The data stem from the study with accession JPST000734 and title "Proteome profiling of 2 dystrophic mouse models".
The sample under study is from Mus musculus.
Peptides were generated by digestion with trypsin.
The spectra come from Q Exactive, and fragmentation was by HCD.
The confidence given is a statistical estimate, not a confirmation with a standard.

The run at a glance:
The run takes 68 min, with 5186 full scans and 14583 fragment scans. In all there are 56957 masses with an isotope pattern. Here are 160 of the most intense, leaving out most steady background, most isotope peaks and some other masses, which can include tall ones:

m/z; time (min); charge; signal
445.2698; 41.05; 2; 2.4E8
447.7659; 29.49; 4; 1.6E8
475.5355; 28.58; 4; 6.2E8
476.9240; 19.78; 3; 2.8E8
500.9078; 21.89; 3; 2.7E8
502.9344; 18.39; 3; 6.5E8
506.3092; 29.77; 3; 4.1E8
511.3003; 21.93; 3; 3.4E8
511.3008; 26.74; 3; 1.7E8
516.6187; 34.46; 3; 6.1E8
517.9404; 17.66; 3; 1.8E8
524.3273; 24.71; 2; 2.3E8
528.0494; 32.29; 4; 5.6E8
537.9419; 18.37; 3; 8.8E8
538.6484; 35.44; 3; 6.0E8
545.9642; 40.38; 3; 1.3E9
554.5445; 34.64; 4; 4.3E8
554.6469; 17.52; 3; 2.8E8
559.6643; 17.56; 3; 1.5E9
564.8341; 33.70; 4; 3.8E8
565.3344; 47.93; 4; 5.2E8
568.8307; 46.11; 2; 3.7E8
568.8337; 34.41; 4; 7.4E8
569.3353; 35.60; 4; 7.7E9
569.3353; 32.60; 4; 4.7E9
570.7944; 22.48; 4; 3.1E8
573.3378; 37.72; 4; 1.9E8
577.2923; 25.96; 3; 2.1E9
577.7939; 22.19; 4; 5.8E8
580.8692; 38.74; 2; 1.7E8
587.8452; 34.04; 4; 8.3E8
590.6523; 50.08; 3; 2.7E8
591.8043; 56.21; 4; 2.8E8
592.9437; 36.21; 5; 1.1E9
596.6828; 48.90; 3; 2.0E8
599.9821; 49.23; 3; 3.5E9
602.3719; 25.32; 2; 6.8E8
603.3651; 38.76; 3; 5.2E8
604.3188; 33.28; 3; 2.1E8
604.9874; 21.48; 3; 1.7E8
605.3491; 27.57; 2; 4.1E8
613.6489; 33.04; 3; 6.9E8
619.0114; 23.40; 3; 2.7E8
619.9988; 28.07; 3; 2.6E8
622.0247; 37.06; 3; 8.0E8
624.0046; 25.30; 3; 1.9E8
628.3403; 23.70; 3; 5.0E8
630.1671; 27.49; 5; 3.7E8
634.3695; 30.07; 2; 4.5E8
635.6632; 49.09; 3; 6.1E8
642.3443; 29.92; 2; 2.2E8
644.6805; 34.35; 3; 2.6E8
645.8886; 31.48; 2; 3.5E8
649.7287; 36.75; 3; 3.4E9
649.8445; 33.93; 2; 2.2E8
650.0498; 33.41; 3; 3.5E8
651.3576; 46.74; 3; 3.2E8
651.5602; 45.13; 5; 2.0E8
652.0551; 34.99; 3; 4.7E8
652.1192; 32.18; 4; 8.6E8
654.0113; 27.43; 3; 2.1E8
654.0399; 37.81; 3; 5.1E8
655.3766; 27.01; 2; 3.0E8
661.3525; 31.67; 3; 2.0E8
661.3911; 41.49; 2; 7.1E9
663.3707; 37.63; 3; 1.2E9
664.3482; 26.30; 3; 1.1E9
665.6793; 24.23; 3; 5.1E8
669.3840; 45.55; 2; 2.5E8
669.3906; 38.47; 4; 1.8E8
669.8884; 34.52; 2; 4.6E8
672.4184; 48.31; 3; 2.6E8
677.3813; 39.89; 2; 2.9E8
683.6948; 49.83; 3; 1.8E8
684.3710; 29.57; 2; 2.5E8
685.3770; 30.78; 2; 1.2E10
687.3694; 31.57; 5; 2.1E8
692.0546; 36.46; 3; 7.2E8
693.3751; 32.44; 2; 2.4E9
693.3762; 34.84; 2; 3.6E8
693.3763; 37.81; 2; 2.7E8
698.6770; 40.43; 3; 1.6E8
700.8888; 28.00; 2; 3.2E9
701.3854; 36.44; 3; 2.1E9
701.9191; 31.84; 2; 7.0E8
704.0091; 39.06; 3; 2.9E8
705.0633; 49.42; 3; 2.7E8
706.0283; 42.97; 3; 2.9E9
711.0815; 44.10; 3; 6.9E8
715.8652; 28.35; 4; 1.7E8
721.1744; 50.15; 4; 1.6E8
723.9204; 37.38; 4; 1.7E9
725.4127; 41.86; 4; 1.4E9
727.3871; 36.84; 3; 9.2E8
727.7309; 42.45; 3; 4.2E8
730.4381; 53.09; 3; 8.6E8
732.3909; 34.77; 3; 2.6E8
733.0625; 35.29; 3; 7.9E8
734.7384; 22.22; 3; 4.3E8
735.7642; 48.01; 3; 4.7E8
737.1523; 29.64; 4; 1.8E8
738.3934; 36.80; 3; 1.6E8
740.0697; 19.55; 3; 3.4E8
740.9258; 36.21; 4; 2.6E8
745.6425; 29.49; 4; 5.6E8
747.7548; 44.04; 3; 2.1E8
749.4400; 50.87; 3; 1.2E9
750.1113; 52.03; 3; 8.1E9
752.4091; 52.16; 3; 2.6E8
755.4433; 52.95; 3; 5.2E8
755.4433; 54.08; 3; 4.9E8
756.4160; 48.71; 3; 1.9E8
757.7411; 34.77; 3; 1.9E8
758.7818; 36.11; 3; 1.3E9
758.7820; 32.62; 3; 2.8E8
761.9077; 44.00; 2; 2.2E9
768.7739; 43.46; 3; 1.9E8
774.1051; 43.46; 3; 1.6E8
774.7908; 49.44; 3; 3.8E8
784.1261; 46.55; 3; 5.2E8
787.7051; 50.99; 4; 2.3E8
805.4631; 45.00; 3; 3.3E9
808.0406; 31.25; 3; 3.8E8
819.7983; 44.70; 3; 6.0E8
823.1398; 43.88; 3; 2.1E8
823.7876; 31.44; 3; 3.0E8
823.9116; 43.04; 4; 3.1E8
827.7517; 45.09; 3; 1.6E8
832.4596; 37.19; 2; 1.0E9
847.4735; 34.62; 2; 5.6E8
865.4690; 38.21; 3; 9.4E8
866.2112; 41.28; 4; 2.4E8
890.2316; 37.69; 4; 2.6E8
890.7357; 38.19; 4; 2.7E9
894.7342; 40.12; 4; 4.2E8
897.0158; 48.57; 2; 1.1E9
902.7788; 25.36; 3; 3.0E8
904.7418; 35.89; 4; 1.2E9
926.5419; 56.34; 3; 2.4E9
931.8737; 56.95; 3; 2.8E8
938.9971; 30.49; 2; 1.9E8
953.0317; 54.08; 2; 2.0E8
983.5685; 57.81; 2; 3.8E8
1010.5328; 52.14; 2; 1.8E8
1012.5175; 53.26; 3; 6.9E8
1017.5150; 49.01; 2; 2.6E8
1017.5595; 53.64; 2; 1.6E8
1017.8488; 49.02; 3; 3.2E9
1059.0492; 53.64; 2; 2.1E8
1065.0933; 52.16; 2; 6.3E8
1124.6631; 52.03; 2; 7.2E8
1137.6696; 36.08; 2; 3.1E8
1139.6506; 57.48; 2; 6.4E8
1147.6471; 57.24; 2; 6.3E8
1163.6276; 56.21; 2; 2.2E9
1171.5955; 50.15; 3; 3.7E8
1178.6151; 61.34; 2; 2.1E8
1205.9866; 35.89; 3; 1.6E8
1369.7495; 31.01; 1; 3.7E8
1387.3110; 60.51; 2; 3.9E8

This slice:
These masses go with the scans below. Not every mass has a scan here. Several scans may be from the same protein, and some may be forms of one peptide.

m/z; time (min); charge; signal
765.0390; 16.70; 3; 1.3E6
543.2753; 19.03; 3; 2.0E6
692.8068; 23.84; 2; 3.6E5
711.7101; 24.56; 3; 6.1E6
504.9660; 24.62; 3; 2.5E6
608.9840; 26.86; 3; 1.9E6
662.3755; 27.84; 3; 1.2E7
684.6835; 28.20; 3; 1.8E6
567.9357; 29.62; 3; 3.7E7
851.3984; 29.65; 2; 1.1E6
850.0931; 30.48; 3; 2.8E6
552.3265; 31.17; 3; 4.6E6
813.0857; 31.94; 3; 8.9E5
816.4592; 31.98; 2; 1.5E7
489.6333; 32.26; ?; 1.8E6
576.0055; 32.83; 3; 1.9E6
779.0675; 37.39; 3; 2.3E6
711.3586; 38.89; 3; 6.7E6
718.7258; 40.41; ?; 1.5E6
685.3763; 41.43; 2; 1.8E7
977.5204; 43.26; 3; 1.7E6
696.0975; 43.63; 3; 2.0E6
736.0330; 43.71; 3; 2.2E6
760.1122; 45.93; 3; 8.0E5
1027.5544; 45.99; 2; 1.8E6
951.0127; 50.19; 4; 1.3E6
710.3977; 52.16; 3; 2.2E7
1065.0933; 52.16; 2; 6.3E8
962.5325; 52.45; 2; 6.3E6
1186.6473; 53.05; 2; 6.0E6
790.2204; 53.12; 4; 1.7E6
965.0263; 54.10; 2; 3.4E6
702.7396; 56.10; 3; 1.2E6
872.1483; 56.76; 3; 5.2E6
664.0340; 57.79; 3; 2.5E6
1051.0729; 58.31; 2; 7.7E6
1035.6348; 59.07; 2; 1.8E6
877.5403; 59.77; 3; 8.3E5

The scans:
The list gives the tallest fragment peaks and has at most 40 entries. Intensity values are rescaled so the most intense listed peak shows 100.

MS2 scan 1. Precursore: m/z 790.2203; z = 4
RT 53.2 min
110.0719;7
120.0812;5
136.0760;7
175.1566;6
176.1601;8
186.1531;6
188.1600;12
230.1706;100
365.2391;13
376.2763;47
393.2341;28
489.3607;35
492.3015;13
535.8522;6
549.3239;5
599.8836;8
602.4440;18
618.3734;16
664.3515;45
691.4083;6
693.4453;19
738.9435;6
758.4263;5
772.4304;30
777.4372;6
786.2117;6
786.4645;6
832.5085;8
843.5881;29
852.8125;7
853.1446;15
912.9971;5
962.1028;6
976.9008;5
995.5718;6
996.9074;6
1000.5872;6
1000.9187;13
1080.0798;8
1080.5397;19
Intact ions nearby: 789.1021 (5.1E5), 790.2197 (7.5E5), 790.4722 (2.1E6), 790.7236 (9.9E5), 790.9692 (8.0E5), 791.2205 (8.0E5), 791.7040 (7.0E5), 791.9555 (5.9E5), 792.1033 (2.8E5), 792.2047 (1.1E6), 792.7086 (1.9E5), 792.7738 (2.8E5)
Putative IDs:
* [TMT6plex]-YVGDITSDIK[TMT6plex]YK[TMT6plex]EDLQILK[TMT6plex] (99%)
What each peak is: 136.0760 is imm(Y) | 230.1706 is whole tag | 365.2391 is a1 | 376.2763 is y1 | 393.2341 is b1 | 489.3607 is y2 | 492.3015 is b2 | 549.3239 is b3 | 602.4440 is y3 | 664.3515 is b4 | 693.4453 is y11(3+) | 772.4304 is b14(3+) | 777.4372 is b5 | 843.5881 is y5 | 852.8125 is b16(3+) | 853.1446 is b16(3+) iso1 | 1080.5397 is b8

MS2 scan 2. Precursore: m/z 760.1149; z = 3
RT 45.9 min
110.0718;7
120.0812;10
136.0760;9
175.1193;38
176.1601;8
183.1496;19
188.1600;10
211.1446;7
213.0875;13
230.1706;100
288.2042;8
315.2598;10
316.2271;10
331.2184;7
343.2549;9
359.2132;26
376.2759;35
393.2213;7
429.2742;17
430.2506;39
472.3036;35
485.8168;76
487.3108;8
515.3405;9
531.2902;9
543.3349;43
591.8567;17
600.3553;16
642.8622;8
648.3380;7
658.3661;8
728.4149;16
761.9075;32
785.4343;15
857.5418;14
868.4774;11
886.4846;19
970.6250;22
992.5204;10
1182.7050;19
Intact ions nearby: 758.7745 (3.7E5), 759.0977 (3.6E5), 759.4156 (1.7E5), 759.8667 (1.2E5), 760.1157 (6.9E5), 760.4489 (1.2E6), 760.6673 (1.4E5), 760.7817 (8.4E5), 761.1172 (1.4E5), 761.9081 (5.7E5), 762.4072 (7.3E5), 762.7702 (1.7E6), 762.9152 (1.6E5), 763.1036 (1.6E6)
Putative IDs:
* [TMT6plex]-EAIGQGTPIPDLPEVK[TMT6plex]R (99%)
What each peak is: 175.1193 is y1 | 183.1496 is PI-CO internal | 211.1446 is PI internal | 213.0875 is PD internal | 230.1706 is whole tag | 316.2271 is y3(2+) | 331.2184 is a1 | 359.2132 is b1 | 429.2742 is y5(2+) | 430.2506 is b2 | 485.8168 is y6(2+) | 515.3405 is a3 | 543.3349 is b3 | 591.8567 is y8(2+) | 600.3553 is b4 | 728.4149 is b5 | 785.4343 is b6 | 857.5418 is y5 | 868.4774 is b7-H2O | 886.4846 is b7 | 970.6250 is y6 | 1182.7050 is y8

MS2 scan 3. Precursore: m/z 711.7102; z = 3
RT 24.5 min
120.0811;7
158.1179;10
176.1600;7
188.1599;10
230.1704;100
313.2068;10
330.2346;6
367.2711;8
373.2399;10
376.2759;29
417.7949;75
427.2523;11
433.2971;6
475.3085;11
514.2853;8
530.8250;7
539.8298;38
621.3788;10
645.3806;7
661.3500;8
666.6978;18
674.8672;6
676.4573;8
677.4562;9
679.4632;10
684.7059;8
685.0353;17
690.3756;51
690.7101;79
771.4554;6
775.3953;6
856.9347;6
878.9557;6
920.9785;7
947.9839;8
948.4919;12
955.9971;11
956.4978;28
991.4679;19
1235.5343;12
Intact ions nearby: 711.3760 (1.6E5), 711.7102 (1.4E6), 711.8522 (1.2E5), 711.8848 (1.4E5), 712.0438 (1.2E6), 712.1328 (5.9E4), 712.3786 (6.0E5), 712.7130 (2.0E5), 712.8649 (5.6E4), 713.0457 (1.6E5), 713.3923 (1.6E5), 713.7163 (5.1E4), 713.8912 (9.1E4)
Putative IDs:
* [TMT6plex]-M[Oxidation]NSFNTDEDTK[TMT6plex]K[TMT6plex] (99%)
What each peak is: 120.0811 is imm(F) | 230.1704 is whole tag | 367.2711 is y2(2+) | 376.2759 is y1 | 417.7949 is y3(2+) | 427.2523 is b2-CH4SO | 475.3085 is y4(2+) | 514.2853 is b3-CH4SO | 530.8250 is y5-H2O(2+) | 539.8298 is y5(2+) | 661.3500 is b4-CH4SO | 690.3756 is parent-CH4SO(3+) | 690.7101 is parent-CH4SO(3+) iso1 | 775.3953 is b5-CH4SO | 878.9557 is y11(2+) | 991.4679 is b7-CH4SO | 1235.5343 is b9-CH4SO

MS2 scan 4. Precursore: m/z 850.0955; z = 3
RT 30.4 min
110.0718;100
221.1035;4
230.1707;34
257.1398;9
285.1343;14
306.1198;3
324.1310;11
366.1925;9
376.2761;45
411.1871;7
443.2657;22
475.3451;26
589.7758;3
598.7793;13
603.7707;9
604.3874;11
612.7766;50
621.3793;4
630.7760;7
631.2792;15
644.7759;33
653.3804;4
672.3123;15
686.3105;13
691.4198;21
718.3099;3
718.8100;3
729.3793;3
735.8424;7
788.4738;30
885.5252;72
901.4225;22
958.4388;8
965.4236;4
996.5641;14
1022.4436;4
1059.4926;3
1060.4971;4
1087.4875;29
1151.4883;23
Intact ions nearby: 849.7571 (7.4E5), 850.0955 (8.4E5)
Putative IDs:
* [TMT6plex]-M[Oxidation]SNSQGDGEHFVQPPSEVK[TMT6plex] at M+1 (99%)
What each peak is: 110.0718 is imm(H) | 230.1707 is whole tag | 257.1398 is HF-CO internal | 285.1343 is HF internal | 306.1198 is GEH-H2O internal | 324.1310 is GEH internal | 376.2761 is y1 | 411.1871 is PPSE internal | 443.2657 is y6(2+) | 475.3451 is y2 | 604.3874 is y3 | 644.7759 is b10(2+) | 691.4198 is y4 | 718.3099 is b11(2+) | 718.8100 is b11(2+) iso1 | 729.3793 is b5-CH4SO | 788.4738 is y5 | 885.5252 is y6 | 901.4225 is b7-CH4SO | 958.4388 is b8-CH4SO | 965.4236 is b7 | 996.5641 is y7-NH3 | 1022.4436 is b8 | 1087.4875 is b9-CH4SO | 1151.4883 is b9

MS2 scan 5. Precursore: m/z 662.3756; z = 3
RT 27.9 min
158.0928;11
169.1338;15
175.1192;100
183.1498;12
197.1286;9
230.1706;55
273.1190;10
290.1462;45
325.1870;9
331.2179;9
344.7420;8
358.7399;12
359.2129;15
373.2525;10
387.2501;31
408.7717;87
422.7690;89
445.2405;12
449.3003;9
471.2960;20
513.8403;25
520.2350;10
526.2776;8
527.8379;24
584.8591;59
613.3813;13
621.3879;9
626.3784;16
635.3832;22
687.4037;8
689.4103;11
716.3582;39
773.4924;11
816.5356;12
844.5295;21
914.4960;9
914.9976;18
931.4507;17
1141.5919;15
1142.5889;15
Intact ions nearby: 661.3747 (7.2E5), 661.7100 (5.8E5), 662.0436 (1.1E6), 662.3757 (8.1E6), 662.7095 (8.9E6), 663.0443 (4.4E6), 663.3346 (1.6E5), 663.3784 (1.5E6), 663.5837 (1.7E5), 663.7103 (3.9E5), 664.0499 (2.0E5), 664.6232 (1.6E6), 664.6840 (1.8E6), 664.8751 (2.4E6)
Putative IDs:
* [TMT6plex]-EK[TMT6plex]GAPLNTPVTEDR (99%)
What each peak is: 158.0928 is y1-NH3 | 169.1338 is PV-CO internal | 175.1192 is y1 | 197.1286 is PV internal | 230.1706 is whole tag | 273.1190 is y2-NH3 | 290.1462 is y2 | 325.1870 is PLN internal | 331.2179 is a1 | 358.7399 is b2(2+) | 359.2129 is b1 | 387.2501 is b3(2+) | 422.7690 is b4(2+) | 471.2960 is b5(2+) | 520.2350 is y4 | 527.8379 is b6(2+) | 584.8591 is b7(2+) | 626.3784 is b8-H2O(2+) | 635.3832 is b8(2+) | 716.3582 is y6 | 773.4924 is b3 | 816.5356 is a4 | 844.5295 is b4 | 931.4507 is y8 | 1141.5919 is y10 | 1142.5889 is y10 iso1

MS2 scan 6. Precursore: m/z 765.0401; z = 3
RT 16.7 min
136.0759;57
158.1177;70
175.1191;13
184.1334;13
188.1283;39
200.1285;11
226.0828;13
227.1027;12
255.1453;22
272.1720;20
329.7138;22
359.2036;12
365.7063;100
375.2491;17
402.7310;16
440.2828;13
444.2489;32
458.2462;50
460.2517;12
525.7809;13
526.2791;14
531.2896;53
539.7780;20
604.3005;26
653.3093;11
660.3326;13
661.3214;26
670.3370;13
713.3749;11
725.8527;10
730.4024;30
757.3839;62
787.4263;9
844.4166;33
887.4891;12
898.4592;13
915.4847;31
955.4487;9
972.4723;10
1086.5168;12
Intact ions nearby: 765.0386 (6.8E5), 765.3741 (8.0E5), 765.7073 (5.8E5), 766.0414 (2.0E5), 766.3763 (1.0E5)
Putative IDs:
* [TMT6plex]-RAASDGQYENQSPEATSPR (99%)
What each peak is: 136.0759 is imm(Y) | 175.1191 is y1 | 227.1027 is PE internal | 255.1453 is y2-NH3 | 272.1720 is y2 | 359.2036 is y3 | 365.7063 is b5(2+) | 440.2828 is b2-NH3 | 458.2462 is b7(2+) | 460.2517 is y4 | 531.2896 is y5 | 539.7780 is b8(2+) | 604.3005 is b9(2+) | 660.3326 is y6 | 661.3214 is b10(2+) | 713.3749 is b5-NH3 | 730.4024 is b5 | 757.3839 is y7 | 787.4263 is b6 | 844.4166 is y8 | 887.4891 is a7 | 898.4592 is b7-NH3 | 915.4847 is b7 | 955.4487 is y9-NH3 | 972.4723 is y9 | 1086.5168 is y10

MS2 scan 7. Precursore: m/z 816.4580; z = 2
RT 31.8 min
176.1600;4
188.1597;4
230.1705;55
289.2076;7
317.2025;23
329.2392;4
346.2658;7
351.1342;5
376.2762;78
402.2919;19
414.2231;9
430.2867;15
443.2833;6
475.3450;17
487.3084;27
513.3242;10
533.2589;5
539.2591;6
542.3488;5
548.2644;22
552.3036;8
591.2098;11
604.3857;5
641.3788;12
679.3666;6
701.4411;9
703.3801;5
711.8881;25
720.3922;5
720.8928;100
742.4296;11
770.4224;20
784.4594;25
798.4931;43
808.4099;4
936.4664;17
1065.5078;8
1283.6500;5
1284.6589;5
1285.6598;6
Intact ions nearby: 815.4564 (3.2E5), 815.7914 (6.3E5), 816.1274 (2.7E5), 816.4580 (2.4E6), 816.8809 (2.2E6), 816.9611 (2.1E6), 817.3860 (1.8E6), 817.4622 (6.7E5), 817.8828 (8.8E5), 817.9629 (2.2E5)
Putative IDs:
* [TMT6plex]-SIM[Oxidation]QEPPEVK[TMT6plex] (99%)
What each peak is: 230.1705 is whole tag | 289.2076 is a1 | 317.2025 is b1 | 376.2762 is y1 | 402.2919 is a2 | 430.2867 is b2 | 475.3450 is y2 | 513.3242 is b3-CH4SO | 604.3857 is y3 | 641.3788 is b4-CH4SO | 701.4411 is y4 | 770.4224 is b5-CH4SO | 784.4594 is parent-CH4SO(2+) | 798.4931 is y5

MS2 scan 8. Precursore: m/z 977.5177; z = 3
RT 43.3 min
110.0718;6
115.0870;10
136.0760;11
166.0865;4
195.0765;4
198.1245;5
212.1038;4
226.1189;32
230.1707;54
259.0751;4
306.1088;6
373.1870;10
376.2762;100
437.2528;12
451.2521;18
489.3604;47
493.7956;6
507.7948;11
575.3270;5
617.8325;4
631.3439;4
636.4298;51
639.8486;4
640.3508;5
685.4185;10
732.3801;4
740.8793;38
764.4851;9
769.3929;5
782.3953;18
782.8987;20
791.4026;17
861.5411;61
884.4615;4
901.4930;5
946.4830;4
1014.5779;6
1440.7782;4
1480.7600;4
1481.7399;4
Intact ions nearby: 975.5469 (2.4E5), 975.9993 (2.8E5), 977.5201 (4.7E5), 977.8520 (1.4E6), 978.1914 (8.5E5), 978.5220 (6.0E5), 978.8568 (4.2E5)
Putative IDs:
* [TMT6plex]-IRGESELYTSDTVM[Oxidation]QNPQFIK[TMT6plex] (99%)
What each peak is: 136.0760 is imm(Y) | 198.1245 is PQ-CO internal | 212.1038 is NP internal | 226.1189 is PQ internal | 230.1707 is whole tag | 373.1870 is PQF internal | 376.2762 is y1 | 451.2521 is b6(2+) | 489.3604 is y2 | 507.7948 is b7(2+) | 636.4298 is y3 | 639.8486 is b9(2+) | 640.3508 is b9(2+) iso1 | 685.4185 is b4 | 740.8793 is b11(2+) | 764.4851 is y4 | 782.3953 is b12-H2O(2+) | 782.8987 is b12-H2O(2+) iso1 | 791.4026 is b12(2+) | 861.5411 is y5 | 884.4615 is b6-NH3 | 901.4930 is b6 | 1014.5779 is b7 | 1480.7600 is b11

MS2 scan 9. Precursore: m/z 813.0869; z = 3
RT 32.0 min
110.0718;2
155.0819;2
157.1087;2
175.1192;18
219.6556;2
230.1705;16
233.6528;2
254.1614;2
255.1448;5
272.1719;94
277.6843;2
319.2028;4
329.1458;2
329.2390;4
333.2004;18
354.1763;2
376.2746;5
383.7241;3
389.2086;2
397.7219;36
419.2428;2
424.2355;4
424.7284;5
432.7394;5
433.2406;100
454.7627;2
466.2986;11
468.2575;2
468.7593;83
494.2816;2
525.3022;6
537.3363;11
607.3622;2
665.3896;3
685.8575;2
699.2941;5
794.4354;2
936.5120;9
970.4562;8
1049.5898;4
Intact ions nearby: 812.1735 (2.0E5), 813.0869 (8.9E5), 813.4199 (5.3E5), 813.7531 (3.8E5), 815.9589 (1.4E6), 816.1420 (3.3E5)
Putative IDs:
* [TMT6plex]-VHAQEAAIIASM[Oxidation]PGAQETDPR (99%)
What each peak is: 110.0718 is imm(H) | 155.0819 is PG internal | 157.1087 is y1-H2O | 175.1192 is y1 | 230.1705 is whole tag | 233.6528 is b2(2+) | 254.1614 is y2-H2O | 255.1448 is y2-NH3 | 272.1719 is y2 | 329.1458 is AQE internal | 329.2390 is b1 | 333.2004 is b4(2+) | 354.1763 is PGAQ internal | 389.2086 is b5-NH3(2+) | 397.7219 is b5(2+) | 424.2355 is b6-H2O(2+) | 424.7284 is b6-NH3(2+) | 433.2406 is b6(2+) | 466.2986 is b2 | 468.7593 is b7(2+) | 525.3022 is b8(2+) | 537.3363 is b3 | 665.3896 is b4 | 794.4354 is b5 | 936.5120 is b7 | 970.4562 is y9 | 1049.5898 is b8

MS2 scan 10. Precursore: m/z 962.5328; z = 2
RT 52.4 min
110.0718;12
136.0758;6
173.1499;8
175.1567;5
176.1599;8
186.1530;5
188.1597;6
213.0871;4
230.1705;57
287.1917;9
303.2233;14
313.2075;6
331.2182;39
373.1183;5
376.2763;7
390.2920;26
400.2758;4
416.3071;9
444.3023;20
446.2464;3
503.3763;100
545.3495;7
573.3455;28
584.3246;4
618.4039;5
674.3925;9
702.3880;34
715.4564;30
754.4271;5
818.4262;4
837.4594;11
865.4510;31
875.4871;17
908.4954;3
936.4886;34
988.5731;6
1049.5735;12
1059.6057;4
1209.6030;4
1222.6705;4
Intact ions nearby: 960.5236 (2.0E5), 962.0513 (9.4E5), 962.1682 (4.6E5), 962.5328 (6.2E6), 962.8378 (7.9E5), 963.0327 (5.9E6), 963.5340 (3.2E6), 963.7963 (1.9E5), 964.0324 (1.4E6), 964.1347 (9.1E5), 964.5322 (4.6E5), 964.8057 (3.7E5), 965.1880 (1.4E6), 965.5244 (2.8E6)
Putative IDs: unassigned

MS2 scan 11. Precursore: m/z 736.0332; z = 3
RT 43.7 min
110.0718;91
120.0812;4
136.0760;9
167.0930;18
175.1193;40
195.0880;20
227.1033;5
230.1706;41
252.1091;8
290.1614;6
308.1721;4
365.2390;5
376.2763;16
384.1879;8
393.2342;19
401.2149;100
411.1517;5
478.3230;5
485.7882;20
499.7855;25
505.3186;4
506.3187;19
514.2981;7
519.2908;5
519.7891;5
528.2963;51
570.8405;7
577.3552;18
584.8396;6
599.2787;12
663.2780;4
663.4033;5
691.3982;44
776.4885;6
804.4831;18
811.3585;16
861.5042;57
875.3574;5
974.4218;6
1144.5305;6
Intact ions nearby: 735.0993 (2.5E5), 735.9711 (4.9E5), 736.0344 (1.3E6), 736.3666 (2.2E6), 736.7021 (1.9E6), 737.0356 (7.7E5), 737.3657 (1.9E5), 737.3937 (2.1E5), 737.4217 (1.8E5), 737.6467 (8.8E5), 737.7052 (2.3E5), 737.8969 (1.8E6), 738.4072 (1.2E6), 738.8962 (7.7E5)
Putative IDs:
* [TMT6plex]-YIANLGHGLYPDM[Oxidation]DPER (99%)
What each peak is: 110.0718 is imm(H) | 136.0760 is imm(Y) | 167.0930 is GH-CO internal | 175.1193 is y1 | 195.0880 is GH internal | 227.1033 is PE internal | 230.1706 is whole tag | 252.1091 is GHG internal | 308.1721 is LGH internal | 365.2390 is a1 | 384.1879 is y3-NH3 | 393.2342 is b1 | 401.2149 is y3 | 478.3230 is a2 | 499.7855 is b7(2+) | 506.3187 is b2 | 519.2908 is b8-H2O(2+) | 519.7891 is b8-H2O(2+) iso1 | 528.2963 is b8(2+) | 577.3552 is b3 | 584.8396 is b9(2+) | 599.2787 is y5-CH4SO | 663.2780 is y5 | 663.4033 is a4 | 691.3982 is b4 | 776.4885 is a5 | 804.4831 is b5 | 811.3585 is y7-CH4SO | 861.5042 is b6 | 875.3574 is y7 | 974.4218 is y8-CH4SO | 1144.5305 is y10-CH4SO

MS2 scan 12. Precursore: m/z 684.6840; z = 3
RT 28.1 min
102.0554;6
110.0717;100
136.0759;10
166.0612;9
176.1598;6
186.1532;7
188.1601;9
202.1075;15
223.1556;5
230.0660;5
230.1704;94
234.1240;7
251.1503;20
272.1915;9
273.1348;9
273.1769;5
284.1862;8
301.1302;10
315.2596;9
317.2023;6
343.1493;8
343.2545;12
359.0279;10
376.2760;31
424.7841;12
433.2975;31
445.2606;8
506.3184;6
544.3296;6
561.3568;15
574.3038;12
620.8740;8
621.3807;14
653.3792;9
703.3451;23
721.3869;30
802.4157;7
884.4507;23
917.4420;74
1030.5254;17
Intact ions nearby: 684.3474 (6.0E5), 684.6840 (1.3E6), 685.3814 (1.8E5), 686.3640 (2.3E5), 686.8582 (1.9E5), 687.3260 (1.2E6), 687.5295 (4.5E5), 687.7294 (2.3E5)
Putative IDs:
* [TMT6plex]-SQEEVDIHYC[Carbamidomethyl]QGK[TMT6plex] at M+1 (99%)
What each peak is: 102.0554 is imm(E) | 110.0717 is imm(H) | 136.0759 is imm(Y) | 223.1556 is IH-CO internal | 230.1704 is whole tag | 251.1503 is IH internal | 273.1348 is HY-CO internal | 301.1302 is HY internal | 317.2023 is b1 | 376.2760 is y1 | 433.2975 is y2 | 445.2606 is b2 | 544.3296 is y3-NH3 | 561.3568 is y3 | 574.3038 is b3 | 703.3451 is b4 | 721.3869 is y4 | 802.4157 is b5 | 884.4507 is y5 | 917.4420 is b6 | 1030.5254 is b7

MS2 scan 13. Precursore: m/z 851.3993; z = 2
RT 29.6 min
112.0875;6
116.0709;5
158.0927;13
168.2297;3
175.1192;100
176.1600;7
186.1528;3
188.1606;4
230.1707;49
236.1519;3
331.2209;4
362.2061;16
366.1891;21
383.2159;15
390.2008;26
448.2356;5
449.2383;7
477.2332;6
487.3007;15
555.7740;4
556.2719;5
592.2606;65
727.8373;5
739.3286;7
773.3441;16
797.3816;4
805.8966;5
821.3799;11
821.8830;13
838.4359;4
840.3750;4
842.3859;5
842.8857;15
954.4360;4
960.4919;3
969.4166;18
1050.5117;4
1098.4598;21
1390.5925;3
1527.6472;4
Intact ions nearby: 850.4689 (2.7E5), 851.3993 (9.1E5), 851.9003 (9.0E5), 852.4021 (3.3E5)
Putative IDs:
* [TMT6plex]-C[Carbamidomethyl]SDFTEEIC[Carbamidomethyl]RR (99%)
What each peak is: 112.0875 is imm(R-NH3) | 158.0927 is y1-NH3 | 175.1192 is y1 | 230.1707 is whole tag | 331.2209 is y2 | 362.2061 is a1 | 390.2008 is b1 | 449.2383 is a2 | 477.2332 is b2 | 555.7740 is y8(2+) | 556.2719 is y8(2+) iso1 | 592.2606 is b3 | 739.3286 is b4 | 840.3750 is b5 | 842.3859 is parent-H2O(2+) | 842.8857 is parent-NH3(2+) | 969.4166 is b6 | 1098.4598 is b7

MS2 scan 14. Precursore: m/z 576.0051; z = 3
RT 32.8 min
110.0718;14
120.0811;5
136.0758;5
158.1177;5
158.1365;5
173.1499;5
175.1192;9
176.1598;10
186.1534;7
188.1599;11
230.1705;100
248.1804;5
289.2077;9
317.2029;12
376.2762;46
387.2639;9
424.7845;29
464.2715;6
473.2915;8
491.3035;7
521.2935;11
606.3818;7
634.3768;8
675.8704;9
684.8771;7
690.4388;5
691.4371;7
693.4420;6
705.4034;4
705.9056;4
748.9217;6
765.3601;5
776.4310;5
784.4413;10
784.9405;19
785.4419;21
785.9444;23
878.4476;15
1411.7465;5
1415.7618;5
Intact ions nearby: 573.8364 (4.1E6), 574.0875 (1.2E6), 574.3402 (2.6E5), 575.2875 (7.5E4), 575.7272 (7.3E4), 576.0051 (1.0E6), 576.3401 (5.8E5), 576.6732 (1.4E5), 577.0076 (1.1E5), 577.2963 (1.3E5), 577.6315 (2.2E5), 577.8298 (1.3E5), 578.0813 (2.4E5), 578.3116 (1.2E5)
Putative IDs:
* [TMT6plex]-SFGIEDK[TMT6plex]DK[TMT6plex] (99%)
What each peak is: 120.0811 is imm(F) | 230.1705 is whole tag | 289.2077 is a1 | 317.2029 is b1 | 376.2762 is y1 | 424.7845 is y3(2+) | 464.2715 is b2 | 473.2915 is y2-H2O | 491.3035 is y2 | 521.2935 is b3 | 606.3818 is a4 | 634.3768 is b4 | 675.8704 is b8(2+) | 705.4034 is y8(2+) | 705.9056 is y8(2+) iso1 | 878.4476 is b6

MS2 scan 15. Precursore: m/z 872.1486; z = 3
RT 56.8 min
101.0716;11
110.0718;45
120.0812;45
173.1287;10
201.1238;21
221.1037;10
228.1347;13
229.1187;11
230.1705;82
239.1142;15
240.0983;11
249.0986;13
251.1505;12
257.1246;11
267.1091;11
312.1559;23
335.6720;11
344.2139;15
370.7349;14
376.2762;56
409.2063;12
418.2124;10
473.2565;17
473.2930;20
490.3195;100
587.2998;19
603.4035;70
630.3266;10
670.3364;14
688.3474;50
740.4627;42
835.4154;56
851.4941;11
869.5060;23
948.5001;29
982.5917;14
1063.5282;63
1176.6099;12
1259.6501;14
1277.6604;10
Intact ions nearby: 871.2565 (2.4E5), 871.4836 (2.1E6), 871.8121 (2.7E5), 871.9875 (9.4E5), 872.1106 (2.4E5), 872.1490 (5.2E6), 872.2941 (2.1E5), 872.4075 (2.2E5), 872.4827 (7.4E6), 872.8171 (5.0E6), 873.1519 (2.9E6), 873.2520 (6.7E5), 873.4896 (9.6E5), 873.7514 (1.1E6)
Putative IDs:
* [TMT6plex]-NENTFLDLTVQQIEHLNK[TMT6plex] (99%)
What each peak is: 101.0716 is imm(Q) | 110.0718 is imm(H) | 120.0812 is imm(F) | 173.1287 is TV-CO internal | 201.1238 is TV internal | 228.1347 is VQ internal | 229.1187 is LD internal | 230.1705 is whole tag | 239.1142 is EH-CO internal | 249.0986 is EH-H2O internal | 251.1505 is HL internal | 257.1246 is QQ internal | 267.1091 is EH internal | 344.2139 is b1 | 370.7349 is y4(2+) | 376.2762 is y1 | 473.2565 is b2 | 473.2930 is y2-NH3 | 490.3195 is y2 | 587.2998 is b3 | 603.4035 is y3 | 670.3364 is b4-H2O | 688.3474 is b4 | 740.4627 is y4 | 835.4154 is b5 | 851.4941 is y5-H2O | 869.5060 is y5 | 948.5001 is b6 | 982.5917 is y6 | 1063.5282 is b7 | 1176.6099 is b8 | 1259.6501 is b9-H2O | 1277.6604 is b9

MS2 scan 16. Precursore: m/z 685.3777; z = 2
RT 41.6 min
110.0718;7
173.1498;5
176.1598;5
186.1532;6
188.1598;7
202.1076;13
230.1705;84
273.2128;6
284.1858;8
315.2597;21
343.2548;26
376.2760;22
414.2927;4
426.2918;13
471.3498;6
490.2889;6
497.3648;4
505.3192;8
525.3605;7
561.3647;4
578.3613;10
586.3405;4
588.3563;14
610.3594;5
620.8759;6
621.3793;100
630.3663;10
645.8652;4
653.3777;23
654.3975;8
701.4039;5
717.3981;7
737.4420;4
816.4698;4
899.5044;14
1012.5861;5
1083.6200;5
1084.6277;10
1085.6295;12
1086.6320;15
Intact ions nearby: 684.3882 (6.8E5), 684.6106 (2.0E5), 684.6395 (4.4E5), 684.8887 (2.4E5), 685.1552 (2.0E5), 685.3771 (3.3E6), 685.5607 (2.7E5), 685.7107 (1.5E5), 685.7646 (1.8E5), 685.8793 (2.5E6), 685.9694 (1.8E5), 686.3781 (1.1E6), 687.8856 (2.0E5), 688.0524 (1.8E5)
Putative IDs:
* [TMT6plex]-LMVEM[Dioxidation]EK[TMT6plex] (20%)
* [TMT6plex]-LM[Dioxidation]VEMEK[TMT6plex] (20%)
Too few site-determining ions to place the modification firmly.
What each peak is, taking the likeliest candidate: 230.1705 is whole tag | 315.2597 is a1 | 343.2548 is b1 | 376.2760 is y1 | 505.3192 is y2

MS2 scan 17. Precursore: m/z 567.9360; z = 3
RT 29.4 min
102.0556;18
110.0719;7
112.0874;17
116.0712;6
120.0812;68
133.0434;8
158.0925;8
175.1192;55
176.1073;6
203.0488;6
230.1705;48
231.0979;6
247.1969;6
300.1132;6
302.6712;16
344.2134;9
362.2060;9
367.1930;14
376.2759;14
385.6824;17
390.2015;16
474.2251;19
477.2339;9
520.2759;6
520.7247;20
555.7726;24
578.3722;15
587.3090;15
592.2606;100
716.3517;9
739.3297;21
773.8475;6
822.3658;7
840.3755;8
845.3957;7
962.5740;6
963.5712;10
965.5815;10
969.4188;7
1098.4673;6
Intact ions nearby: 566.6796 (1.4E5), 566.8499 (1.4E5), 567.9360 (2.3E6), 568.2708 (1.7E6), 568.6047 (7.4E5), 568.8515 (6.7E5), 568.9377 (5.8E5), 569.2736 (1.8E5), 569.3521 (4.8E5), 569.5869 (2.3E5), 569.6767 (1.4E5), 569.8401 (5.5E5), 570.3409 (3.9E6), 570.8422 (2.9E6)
Same neutral mass as scan 13, in a different charge state and at about the same time. The peaks in common include that scan's b2, b3, b4, b5, b6, b7, y1 and y8(2+).
Putative IDs:
* [TMT6plex]-C[Carbamidomethyl]SDFTEEIC[Carbamidomethyl]RR (99%)
What each peak is: 102.0556 is imm(E) | 112.0874 is imm(R-NH3) | 120.0812 is imm(F) | 133.0434 is imm(C(cam)) | 158.0925 is y1-NH3 | 175.1192 is y1 | 230.1705 is whole tag | 231.0979 is TE internal | 302.6712 is y4(2+) | 362.2060 is a1 | 367.1930 is y5(2+) | 390.2015 is b1 | 474.2251 is y3-NH3 | 477.2339 is b2 | 555.7726 is y8(2+) | 587.3090 is y4-NH3 | 592.2606 is b3 | 716.3517 is y5-NH3 | 739.3297 is b4 | 822.3658 is b5-H2O | 840.3755 is b5 | 845.3957 is y6-NH3 | 969.4188 is b6 | 1098.4673 is b7

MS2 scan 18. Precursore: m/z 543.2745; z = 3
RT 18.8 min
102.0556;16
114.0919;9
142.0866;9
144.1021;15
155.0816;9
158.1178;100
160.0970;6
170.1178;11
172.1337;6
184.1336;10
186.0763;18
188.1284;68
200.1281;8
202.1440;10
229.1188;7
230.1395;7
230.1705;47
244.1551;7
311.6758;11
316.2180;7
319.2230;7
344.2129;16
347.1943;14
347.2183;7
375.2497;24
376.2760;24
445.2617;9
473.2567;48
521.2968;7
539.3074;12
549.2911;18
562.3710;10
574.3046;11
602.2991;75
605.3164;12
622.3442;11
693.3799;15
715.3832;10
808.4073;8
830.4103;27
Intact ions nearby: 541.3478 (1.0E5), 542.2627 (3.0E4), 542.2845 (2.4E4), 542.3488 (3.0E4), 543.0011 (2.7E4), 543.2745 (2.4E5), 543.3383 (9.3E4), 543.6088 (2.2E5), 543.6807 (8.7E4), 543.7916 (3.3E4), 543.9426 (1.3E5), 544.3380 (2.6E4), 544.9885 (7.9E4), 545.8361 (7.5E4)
Putative IDs: none found

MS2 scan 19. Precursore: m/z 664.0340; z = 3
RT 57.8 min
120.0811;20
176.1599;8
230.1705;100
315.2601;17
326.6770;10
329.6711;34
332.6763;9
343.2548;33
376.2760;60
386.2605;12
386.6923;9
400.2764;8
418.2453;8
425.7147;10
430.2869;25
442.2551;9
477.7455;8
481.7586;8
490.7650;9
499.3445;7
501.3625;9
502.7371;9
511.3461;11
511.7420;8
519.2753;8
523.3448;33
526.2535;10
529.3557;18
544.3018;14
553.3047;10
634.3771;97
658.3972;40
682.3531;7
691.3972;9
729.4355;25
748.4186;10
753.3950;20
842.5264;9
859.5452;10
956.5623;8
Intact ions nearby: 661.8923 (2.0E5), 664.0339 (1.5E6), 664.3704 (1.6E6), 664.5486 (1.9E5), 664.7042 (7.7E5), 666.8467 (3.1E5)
Putative IDs: not identified

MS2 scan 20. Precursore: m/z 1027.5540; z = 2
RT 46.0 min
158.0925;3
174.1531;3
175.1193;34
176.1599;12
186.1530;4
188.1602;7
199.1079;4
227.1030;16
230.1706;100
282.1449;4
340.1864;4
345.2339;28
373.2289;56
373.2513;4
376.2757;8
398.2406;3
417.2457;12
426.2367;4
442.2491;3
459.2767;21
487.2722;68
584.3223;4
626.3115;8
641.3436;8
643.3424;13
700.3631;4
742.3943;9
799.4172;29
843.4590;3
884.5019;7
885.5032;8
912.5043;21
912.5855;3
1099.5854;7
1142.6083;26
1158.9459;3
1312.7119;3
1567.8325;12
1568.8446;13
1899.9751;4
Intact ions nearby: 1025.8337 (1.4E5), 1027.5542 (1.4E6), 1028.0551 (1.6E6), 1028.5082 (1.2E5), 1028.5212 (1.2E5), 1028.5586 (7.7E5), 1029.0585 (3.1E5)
Putative IDs:
* [TMT6plex]-E[Methyl]NPGTGIPTTVTPEIER (90%)
What each peak is: 158.0925 is y1-NH3 | 175.1193 is y1 | 199.1079 is PT internal | 227.1030 is PE internal | 230.1706 is whole tag | 340.1864 is PEI internal | 345.2339 is a1 | 373.2289 is b1 | 417.2457 is y3 | 426.2367 is PGTGI internal | 459.2767 is a2 | 487.2722 is b2 | 584.3223 is b3 | 626.3115 is y5-NH3 | 641.3436 is b4 | 643.3424 is y5 | 742.3943 is b5 | 799.4172 is b6 | 843.4590 is y7 | 884.5019 is a7 | 885.5032 is a7 iso1 | 912.5043 is b7 | 1142.6083 is y10 | 1312.7119 is y12 | 1567.8325 is y15 | 1568.8446 is y15 iso1

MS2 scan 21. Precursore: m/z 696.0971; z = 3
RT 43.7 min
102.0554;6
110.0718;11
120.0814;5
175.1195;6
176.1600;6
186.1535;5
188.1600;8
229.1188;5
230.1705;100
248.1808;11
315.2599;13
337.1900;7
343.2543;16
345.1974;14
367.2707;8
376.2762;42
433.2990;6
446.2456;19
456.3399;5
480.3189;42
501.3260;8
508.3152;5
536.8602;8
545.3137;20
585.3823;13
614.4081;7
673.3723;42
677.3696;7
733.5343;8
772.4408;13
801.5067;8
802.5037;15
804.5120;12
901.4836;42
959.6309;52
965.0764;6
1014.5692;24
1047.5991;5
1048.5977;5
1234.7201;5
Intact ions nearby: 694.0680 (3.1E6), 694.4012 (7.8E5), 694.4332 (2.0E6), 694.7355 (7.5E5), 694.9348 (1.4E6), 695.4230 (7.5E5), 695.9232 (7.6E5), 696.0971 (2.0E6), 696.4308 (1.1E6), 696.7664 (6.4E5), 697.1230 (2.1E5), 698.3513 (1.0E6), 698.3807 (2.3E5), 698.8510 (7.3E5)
Putative IDs:
* [TMT6plex]-DTVQVELIPEK[TMT6plex]K[TMT6plex] (99%)
What each peak is: 102.0554 is imm(E) | 229.1188 is VE internal | 230.1705 is whole tag | 345.1974 is b1 | 367.2707 is y2(2+) | 376.2762 is y1 | 446.2456 is b2 | 480.3189 is y4(2+) | 536.8602 is y5(2+) | 545.3137 is b3 | 673.3723 is b4 | 733.5343 is y2 | 772.4408 is b5 | 901.4836 is b6 | 959.6309 is y4 | 1014.5692 is b7

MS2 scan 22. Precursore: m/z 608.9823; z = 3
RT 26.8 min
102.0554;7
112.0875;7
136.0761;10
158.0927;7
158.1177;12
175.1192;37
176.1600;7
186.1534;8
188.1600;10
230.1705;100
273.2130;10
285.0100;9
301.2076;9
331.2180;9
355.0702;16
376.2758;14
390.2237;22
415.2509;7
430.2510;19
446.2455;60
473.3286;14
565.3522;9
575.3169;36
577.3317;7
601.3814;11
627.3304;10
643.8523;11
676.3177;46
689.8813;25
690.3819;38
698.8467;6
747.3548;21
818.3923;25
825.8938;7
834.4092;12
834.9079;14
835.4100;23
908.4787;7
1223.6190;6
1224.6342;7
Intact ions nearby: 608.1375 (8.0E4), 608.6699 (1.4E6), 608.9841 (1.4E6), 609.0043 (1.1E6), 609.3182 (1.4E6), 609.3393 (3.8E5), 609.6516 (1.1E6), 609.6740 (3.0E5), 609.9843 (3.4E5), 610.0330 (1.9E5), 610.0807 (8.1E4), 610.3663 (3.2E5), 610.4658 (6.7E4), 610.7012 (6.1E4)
Putative IDs:
* [TMT6plex]-AEMDAAVESC[Carbamidomethyl]K[TMT6plex]R (99%)
What each peak is: 102.0554 is imm(E) | 112.0875 is imm(R-NH3) | 158.0927 is y1-NH3 | 175.1192 is y1 | 230.1705 is whole tag | 273.2130 is a1 | 301.2076 is b1 | 390.2237 is y4(2+) | 430.2510 is b2 | 575.3169 is y8(2+) | 676.3177 is b4 | 747.3548 is b5 | 818.3923 is b6 | 908.4787 is y5

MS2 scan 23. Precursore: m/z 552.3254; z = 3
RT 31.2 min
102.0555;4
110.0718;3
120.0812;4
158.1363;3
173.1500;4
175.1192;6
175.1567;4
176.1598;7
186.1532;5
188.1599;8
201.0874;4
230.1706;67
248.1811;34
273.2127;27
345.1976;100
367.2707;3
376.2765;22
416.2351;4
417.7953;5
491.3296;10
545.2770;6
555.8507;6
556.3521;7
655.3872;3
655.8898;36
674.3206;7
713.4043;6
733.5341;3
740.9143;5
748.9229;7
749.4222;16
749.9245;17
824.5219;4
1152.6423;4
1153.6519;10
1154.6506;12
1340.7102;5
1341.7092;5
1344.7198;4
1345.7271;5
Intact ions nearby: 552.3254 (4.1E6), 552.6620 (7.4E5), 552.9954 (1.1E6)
Putative IDs:
* [TMT6plex]-N[Deamidated]AEEFTK[TMT6plex]K[TMT6plex] (99%)
What each peak is: 102.0555 is imm(E) | 120.0812 is imm(F) | 201.0874 is AE internal | 230.1706 is whole tag | 345.1976 is b1 | 367.2707 is y2(2+) | 376.2765 is y1 | 416.2351 is b2 | 417.7953 is y3(2+) | 491.3296 is y4(2+) | 545.2770 is b3 | 555.8507 is y5(2+) | 556.3521 is y5(2+) iso1 | 655.8898 is y7(2+) | 674.3206 is b4 | 733.5341 is y2

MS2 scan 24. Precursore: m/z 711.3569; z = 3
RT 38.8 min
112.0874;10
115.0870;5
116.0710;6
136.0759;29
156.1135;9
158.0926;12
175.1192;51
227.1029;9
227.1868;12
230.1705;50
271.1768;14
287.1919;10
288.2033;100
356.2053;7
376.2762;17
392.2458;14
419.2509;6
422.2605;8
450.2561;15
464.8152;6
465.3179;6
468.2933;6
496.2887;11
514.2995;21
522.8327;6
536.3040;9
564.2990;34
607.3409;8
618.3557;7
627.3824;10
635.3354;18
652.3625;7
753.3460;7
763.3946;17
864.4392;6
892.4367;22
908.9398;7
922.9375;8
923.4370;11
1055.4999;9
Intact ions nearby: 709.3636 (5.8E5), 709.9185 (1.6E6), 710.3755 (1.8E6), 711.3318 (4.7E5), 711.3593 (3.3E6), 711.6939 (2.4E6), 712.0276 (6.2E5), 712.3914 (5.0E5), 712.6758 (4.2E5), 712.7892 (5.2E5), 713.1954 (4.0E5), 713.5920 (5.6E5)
Putative IDs: unknown

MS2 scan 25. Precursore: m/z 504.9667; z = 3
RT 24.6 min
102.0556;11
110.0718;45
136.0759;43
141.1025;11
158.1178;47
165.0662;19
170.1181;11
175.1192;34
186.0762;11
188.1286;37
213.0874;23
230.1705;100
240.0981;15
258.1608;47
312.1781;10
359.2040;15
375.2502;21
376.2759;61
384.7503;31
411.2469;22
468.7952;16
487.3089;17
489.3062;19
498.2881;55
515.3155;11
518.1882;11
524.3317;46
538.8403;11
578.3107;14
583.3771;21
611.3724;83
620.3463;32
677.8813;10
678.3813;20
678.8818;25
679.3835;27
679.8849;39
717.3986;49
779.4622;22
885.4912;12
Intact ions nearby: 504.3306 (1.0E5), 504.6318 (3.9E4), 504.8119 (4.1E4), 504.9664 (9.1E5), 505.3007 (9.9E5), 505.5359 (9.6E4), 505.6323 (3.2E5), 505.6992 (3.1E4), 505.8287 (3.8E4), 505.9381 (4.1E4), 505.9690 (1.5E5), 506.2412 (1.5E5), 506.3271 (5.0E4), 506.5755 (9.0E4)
Putative IDs:
* [TMT6plex]-Q[Deamidated]RLPAPDEK[TMT6plex] (99%)
What each peak is: 102.0556 is imm(E) | 230.1705 is whole tag | 258.1608 is b2(2+) | 359.2040 is y4(2+) | 376.2759 is y1 | 487.3089 is y2-H2O | 498.2881 is b2-NH3 | 515.3155 is b2 | 611.3724 is b3-NH3 | 620.3463 is y3 | 717.3986 is y4 | 779.4622 is b5-NH3 | 885.4912 is y6

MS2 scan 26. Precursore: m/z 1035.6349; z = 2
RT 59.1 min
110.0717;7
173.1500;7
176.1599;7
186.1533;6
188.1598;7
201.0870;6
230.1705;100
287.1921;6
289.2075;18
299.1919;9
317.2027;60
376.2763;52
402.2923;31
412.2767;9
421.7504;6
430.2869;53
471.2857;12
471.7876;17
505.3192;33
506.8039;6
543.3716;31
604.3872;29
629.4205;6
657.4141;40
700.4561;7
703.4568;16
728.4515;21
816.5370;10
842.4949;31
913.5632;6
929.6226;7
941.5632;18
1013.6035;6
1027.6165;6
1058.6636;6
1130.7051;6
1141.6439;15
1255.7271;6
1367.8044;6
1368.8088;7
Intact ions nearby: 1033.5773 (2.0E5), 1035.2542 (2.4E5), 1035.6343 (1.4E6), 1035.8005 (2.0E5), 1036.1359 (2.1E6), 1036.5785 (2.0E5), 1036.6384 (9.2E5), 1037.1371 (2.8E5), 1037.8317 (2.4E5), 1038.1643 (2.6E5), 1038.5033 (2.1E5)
Putative IDs:
* [TMT6plex]-SILNANVAELLVVEK[TMT6plex] (99%)
What each peak is: 201.0870 is AE internal | 230.1705 is whole tag | 289.2075 is a1 | 317.2027 is b1 | 376.2763 is y1 | 402.2923 is a2 | 412.2767 is b2-H2O | 430.2869 is b2 | 505.3192 is y2 | 543.3716 is b3 | 604.3872 is y3 | 629.4205 is a4 | 657.4141 is b4 | 700.4561 is a5 | 703.4568 is y4 | 728.4515 is b5 | 816.5370 is y5 | 842.4949 is b6 | 913.5632 is a7 | 929.6226 is y6 | 941.5632 is b7 | 1058.6636 is y7 | 1141.6439 is b9 | 1367.8044 is b11 | 1368.8088 is b11 iso1

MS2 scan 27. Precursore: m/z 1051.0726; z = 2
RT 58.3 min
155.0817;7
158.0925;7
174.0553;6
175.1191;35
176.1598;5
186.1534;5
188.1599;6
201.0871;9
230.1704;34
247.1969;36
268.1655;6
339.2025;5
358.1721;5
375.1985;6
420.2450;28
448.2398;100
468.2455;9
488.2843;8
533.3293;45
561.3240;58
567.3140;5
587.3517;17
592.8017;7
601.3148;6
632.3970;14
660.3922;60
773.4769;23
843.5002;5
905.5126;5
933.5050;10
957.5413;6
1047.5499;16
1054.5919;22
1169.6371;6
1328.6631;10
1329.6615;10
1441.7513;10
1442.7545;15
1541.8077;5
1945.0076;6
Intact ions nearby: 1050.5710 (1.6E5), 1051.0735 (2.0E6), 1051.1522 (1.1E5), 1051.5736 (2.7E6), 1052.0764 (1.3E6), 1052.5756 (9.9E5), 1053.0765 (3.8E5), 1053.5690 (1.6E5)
Putative IDs:
* [TMT6plex]-W[Dioxidation]LVLC[Carbamidomethyl]NPGLAEVIAER (90%)
What each peak is: 155.0817 is PG internal | 158.0925 is y1-NH3 | 175.1191 is y1 | 201.0871 is AE internal | 230.1704 is whole tag | 268.1655 is PGL internal | 339.2025 is PGLA internal | 358.1721 is y3-NH3 | 375.1985 is y3 | 420.2450 is a1 | 448.2398 is b1 | 468.2455 is PGLAE internal | 488.2843 is y4 | 533.3293 is a2 | 561.3240 is b2 | 567.3140 is PGLAEV internal | 587.3517 is y5 | 632.3970 is a3 | 660.3922 is b3 | 773.4769 is b4 | 905.5126 is a5 | 933.5050 is b5 | 957.5413 is y9 | 1047.5499 is b6 | 1054.5919 is y10 | 1328.6631 is y12 | 1329.6615 is y12 iso1 | 1441.7513 is y13 | 1442.7545 is y13 iso1

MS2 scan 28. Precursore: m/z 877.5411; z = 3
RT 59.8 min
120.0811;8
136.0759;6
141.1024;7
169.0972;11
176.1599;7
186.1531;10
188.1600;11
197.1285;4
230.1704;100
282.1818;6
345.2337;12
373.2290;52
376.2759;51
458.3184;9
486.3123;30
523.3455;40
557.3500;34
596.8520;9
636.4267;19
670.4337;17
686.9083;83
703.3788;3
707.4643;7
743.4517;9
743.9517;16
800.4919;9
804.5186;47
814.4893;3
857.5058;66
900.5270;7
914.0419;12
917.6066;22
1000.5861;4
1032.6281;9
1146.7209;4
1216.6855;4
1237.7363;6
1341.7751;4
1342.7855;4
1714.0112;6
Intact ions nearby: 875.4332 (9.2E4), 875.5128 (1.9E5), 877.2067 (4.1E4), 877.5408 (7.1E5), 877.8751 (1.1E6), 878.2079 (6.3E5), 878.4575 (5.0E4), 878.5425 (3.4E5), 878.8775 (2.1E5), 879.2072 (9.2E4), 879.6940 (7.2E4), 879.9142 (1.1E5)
Putative IDs:
* [TMT6plex]-E[Methyl]LALTEK[TMT6plex]DIIDLPALFK[TMT6plex] (90%)
What each peak is: 120.0811 is imm(F) | 141.1024 is PA-CO internal | 169.0972 is PA internal | 230.1704 is whole tag | 282.1818 is LPA internal | 345.2337 is a1 | 373.2290 is b1 | 376.2759 is y1 | 458.3184 is a2 | 486.3123 is b2 | 523.3455 is y2 | 557.3500 is b3 | 636.4267 is y3 | 670.4337 is b4 | 686.9083 is b8(2+) | 703.3788 is TEK[TMT6plex]D internal | 707.4643 is y4 | 743.4517 is b9(2+) | 743.9517 is b9(2+) iso1 | 804.5186 is y5 | 857.5058 is b11(2+) | 900.5270 is b6 | 914.0419 is b12(2+) | 917.6066 is y6 | 1032.6281 is y7 | 1714.0112 is b11

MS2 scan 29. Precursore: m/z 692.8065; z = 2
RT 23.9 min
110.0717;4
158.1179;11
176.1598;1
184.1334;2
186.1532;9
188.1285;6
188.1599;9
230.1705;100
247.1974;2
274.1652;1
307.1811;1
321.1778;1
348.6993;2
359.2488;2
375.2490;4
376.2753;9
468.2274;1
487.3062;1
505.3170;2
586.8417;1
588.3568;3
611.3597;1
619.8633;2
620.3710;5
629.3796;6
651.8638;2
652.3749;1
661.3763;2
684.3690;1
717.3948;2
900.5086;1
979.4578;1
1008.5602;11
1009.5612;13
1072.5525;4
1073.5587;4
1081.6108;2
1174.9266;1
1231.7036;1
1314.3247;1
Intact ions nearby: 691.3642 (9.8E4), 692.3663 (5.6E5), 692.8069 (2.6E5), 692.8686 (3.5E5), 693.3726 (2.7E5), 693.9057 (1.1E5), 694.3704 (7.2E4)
Putative IDs: unknown

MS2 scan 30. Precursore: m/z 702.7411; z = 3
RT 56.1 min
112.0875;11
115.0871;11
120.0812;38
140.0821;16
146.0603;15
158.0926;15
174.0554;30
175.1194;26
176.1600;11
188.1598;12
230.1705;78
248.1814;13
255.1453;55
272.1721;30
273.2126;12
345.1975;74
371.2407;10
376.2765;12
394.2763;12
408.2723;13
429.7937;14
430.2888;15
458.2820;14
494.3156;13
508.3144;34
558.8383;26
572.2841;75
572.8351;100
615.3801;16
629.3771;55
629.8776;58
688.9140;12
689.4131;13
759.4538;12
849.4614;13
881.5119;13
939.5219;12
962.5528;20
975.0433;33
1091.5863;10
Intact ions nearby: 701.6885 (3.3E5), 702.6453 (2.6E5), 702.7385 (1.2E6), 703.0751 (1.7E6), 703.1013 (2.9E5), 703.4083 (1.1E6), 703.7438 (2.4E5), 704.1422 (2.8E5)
Putative IDs:
* [TMT6plex]-DIK[TMT6plex]AEELFLW[Dioxidation]VPR (90%)
What each peak is: 112.0875 is imm(R-NH3) | 120.0812 is imm(F) | 158.0926 is y1-NH3 | 175.1194 is y1 | 230.1705 is whole tag | 255.1453 is y2-NH3 | 272.1721 is y2 | 345.1975 is b1 | 371.2407 is y3 | 408.2723 is b3(2+) | 430.2888 is a2 | 458.2820 is b2 | 508.3144 is b5(2+) | 572.2841 is y4-NH3 | 572.8351 is b6(2+) | 629.3771 is b7(2+) | 629.8776 is b7(2+) iso1 | 759.4538 is b9(2+) | 849.4614 is y6 | 881.5119 is y12(2+) | 962.5528 is y7 | 1091.5863 is y8

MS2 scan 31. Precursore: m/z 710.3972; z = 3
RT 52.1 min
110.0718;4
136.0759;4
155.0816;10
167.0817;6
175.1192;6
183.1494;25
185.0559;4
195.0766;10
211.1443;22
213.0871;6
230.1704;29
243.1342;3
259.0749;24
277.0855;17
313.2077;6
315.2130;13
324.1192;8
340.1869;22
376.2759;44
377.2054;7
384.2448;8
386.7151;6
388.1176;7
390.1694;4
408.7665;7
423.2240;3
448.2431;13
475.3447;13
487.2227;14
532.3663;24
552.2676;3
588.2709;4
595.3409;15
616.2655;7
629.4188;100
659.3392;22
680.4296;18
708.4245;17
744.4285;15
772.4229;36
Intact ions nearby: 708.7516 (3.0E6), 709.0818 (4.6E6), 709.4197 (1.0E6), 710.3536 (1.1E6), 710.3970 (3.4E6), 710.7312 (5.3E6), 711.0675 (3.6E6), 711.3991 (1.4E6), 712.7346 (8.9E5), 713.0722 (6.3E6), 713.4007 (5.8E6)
Putative IDs:
* [TMT6plex]-M[Oxidation]APNIPLEM[Oxidation]ELPGVK[TMT6plex] (99%)
What each peak is: 155.0816 is PG internal | 183.1494 is IP-CO internal | 211.1443 is IP internal | 230.1704 is whole tag | 243.1342 is LE internal | 259.0749 is EM[Oxidation]-H2O internal | 277.0855 is EM[Oxidation] internal | 315.2130 is y4(2+) | 340.1869 is PLE internal | 376.2759 is y1 | 377.2054 is b1 | 384.2448 is b2-CH4SO | 390.1694 is LEM[Oxidation] internal | 448.2431 is b2 | 475.3447 is y2 | 487.2227 is PLEM[Oxidation] internal | 532.3663 is y3 | 595.3409 is b4-CH4SO | 616.2655 is PLEM[Oxidation]E internal | 629.4188 is y4 | 659.3392 is b4 | 708.4245 is b5-CH4SO | 744.4285 is a5 | 772.4229 is b5

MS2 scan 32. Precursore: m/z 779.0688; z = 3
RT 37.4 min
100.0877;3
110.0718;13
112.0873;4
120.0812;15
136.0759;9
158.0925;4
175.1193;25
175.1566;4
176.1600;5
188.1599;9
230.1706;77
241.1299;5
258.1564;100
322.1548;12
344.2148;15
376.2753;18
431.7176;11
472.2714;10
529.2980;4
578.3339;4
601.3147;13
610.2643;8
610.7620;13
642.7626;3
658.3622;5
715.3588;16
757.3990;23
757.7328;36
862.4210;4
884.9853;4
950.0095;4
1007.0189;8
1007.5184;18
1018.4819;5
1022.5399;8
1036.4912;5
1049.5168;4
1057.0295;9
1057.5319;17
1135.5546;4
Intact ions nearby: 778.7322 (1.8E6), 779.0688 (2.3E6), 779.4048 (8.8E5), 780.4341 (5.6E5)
Putative IDs:
* [TMT6plex]-NQENFSSVLYK[TMT6plex]EN[Deamidated]M[Oxidation]R at M+1 (90%)
What each peak is: 112.0873 is imm(R-NH3) | 120.0812 is imm(F) | 136.0759 is imm(Y) | 158.0925 is y1-NH3 | 175.1193 is y1 | 230.1706 is whole tag | 258.1564 is y2-CH4SO | 322.1548 is y2 | 344.2148 is b1 | 472.2714 is b2 | 601.3147 is b3 | 715.3588 is b4 | 757.3990 is parent-CH4SO(3+) | 757.7328 is parent-CH4SO(3+) iso1 | 862.4210 is b5 | 884.9853 is b11(2+) | 1007.0189 is b13(2+) | 1007.5184 is b13(2+) iso1 | 1018.4819 is b7-H2O | 1036.4912 is b7 | 1135.5546 is b8

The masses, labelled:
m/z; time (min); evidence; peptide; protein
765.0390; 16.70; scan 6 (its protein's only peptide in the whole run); [TMT6plex]-RAASDGQYENQSPEATSPR; Tns1 (rests on one peptide)
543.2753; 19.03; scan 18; unassigned; -
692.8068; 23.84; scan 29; unassigned; -
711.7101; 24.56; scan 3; [TMT6plex]-M[Oxidation]NSFNTDEDTK[TMT6plex]K[TMT6plex]; Ugp2
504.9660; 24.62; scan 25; [TMT6plex]-Q[Deamidated]RLPAPDEK[TMT6plex]; Pygm
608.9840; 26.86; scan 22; [TMT6plex]-AEMDAAVESC[Carbamidomethyl]K[TMT6plex]R; Aldh6a1
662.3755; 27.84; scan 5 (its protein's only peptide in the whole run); [TMT6plex]-EK[TMT6plex]GAPLNTPVTEDR; Etfdh (rests on one peptide)
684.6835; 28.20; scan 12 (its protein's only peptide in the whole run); [TMT6plex]-SQEEVDIHYC[Carbamidomethyl]QGK[TMT6plex] at M+1; Vwf (rests on one peptide)
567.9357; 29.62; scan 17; [TMT6plex]-C[Carbamidomethyl]SDFTEEIC[Carbamidomethyl]RR; Idh3a
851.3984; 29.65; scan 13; [TMT6plex]-C[Carbamidomethyl]SDFTEEIC[Carbamidomethyl]RR; Idh3a
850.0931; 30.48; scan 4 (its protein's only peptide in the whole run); [TMT6plex]-M[Oxidation]SNSQGDGEHFVQPPSEVK[TMT6plex] at M+1; Cfap36 (rests on one peptide)
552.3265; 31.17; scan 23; [TMT6plex]-N[Deamidated]AEEFTK[TMT6plex]K[TMT6plex]; Ube2l3
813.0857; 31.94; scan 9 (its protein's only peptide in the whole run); [TMT6plex]-VHAQEAAIIASM[Oxidation]PGAQETDPR; Pop1 (rests on one peptide)
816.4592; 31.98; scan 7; [TMT6plex]-SIM[Oxidation]QEPPEVK[TMT6plex]; Neb
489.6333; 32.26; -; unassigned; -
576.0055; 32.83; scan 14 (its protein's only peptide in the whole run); [TMT6plex]-SFGIEDK[TMT6plex]DK[TMT6plex]; Rad50 (rests on one peptide)
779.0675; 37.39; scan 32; [TMT6plex]-NQENFSSVLYK[TMT6plex]EN[Deamidated]M[Oxidation]R at M+1; Neb
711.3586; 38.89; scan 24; unassigned; -
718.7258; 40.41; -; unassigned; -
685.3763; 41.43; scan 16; [TMT6plex]-LMVEM[Dioxidation]EK[TMT6plex] (only a guess); Ckm, if the peptide is right
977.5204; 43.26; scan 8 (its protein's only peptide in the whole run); [TMT6plex]-IRGESELYTSDTVM[Oxidation]QNPQFIK[TMT6plex]; Sema7a (rests on one peptide)
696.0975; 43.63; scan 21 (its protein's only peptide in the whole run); [TMT6plex]-DTVQVELIPEK[TMT6plex]K[TMT6plex]; Snx8 (rests on one peptide)
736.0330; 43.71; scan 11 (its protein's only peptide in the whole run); [TMT6plex]-YIANLGHGLYPDM[Oxidation]DPER; Urod (rests on one peptide)
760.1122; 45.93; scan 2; [TMT6plex]-EAIGQGTPIPDLPEVK[TMT6plex]R; Neb
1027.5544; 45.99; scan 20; [TMT6plex]-E[Methyl]NPGTGIPTTVTPEIER; Neb
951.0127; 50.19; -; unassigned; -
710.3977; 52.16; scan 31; [TMT6plex]-M[Oxidation]APNIPLEM[Oxidation]ELPGVK[TMT6plex]; Pdlim3
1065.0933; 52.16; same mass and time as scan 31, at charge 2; [TMT6plex]-M[Oxidation]APNIPLEM[Oxidation]ELPGVK[TMT6plex]; Pdlim3
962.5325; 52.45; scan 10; unassigned; -
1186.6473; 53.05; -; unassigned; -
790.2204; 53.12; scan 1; [TMT6plex]-YVGDITSDIK[TMT6plex]YK[TMT6plex]EDLQILK[TMT6plex]; Neb
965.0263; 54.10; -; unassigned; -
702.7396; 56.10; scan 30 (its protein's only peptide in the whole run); [TMT6plex]-DIK[TMT6plex]AEELFLW[Dioxidation]VPR; Setd3 (rests on one peptide)
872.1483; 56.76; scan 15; [TMT6plex]-NENTFLDLTVQQIEHLNK[TMT6plex]; Ugp2
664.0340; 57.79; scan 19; unassigned; -
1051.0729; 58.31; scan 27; [TMT6plex]-W[Dioxidation]LVLC[Carbamidomethyl]NPGLAEVIAER; Pygm
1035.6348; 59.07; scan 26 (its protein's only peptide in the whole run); [TMT6plex]-SILNANVAELLVVEK[TMT6plex]; Tfb1m (rests on one peptide)
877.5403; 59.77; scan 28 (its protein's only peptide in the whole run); [TMT6plex]-E[Methyl]LALTEK[TMT6plex]DIIDLPALFK[TMT6plex]; Padi2 (rests on one peptide)

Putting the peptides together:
- Scans 1, 2, 7, 20 and 32: 5 peptides of Nebulin (Neb, A0A571BF58). These scans cover residues 5805-5823, 6462-6471, 6946-6962, 6977-6993 and 7214-7228 of its 7523 residues.
- Scans 3 and 15: 2 peptides of UTP--glucose-1-phosphate uridylyltransferase (Ugp2, Q91ZJ5). These scans cover residues 134-151 and 162-173 of its 508 residues.
- Scans 25 and 27: 2 peptides of Glycogen phosphorylase, muscle form (Pygm, Q9WUB3). These scans cover residues 492-507 and 833-841 of its 842 residues.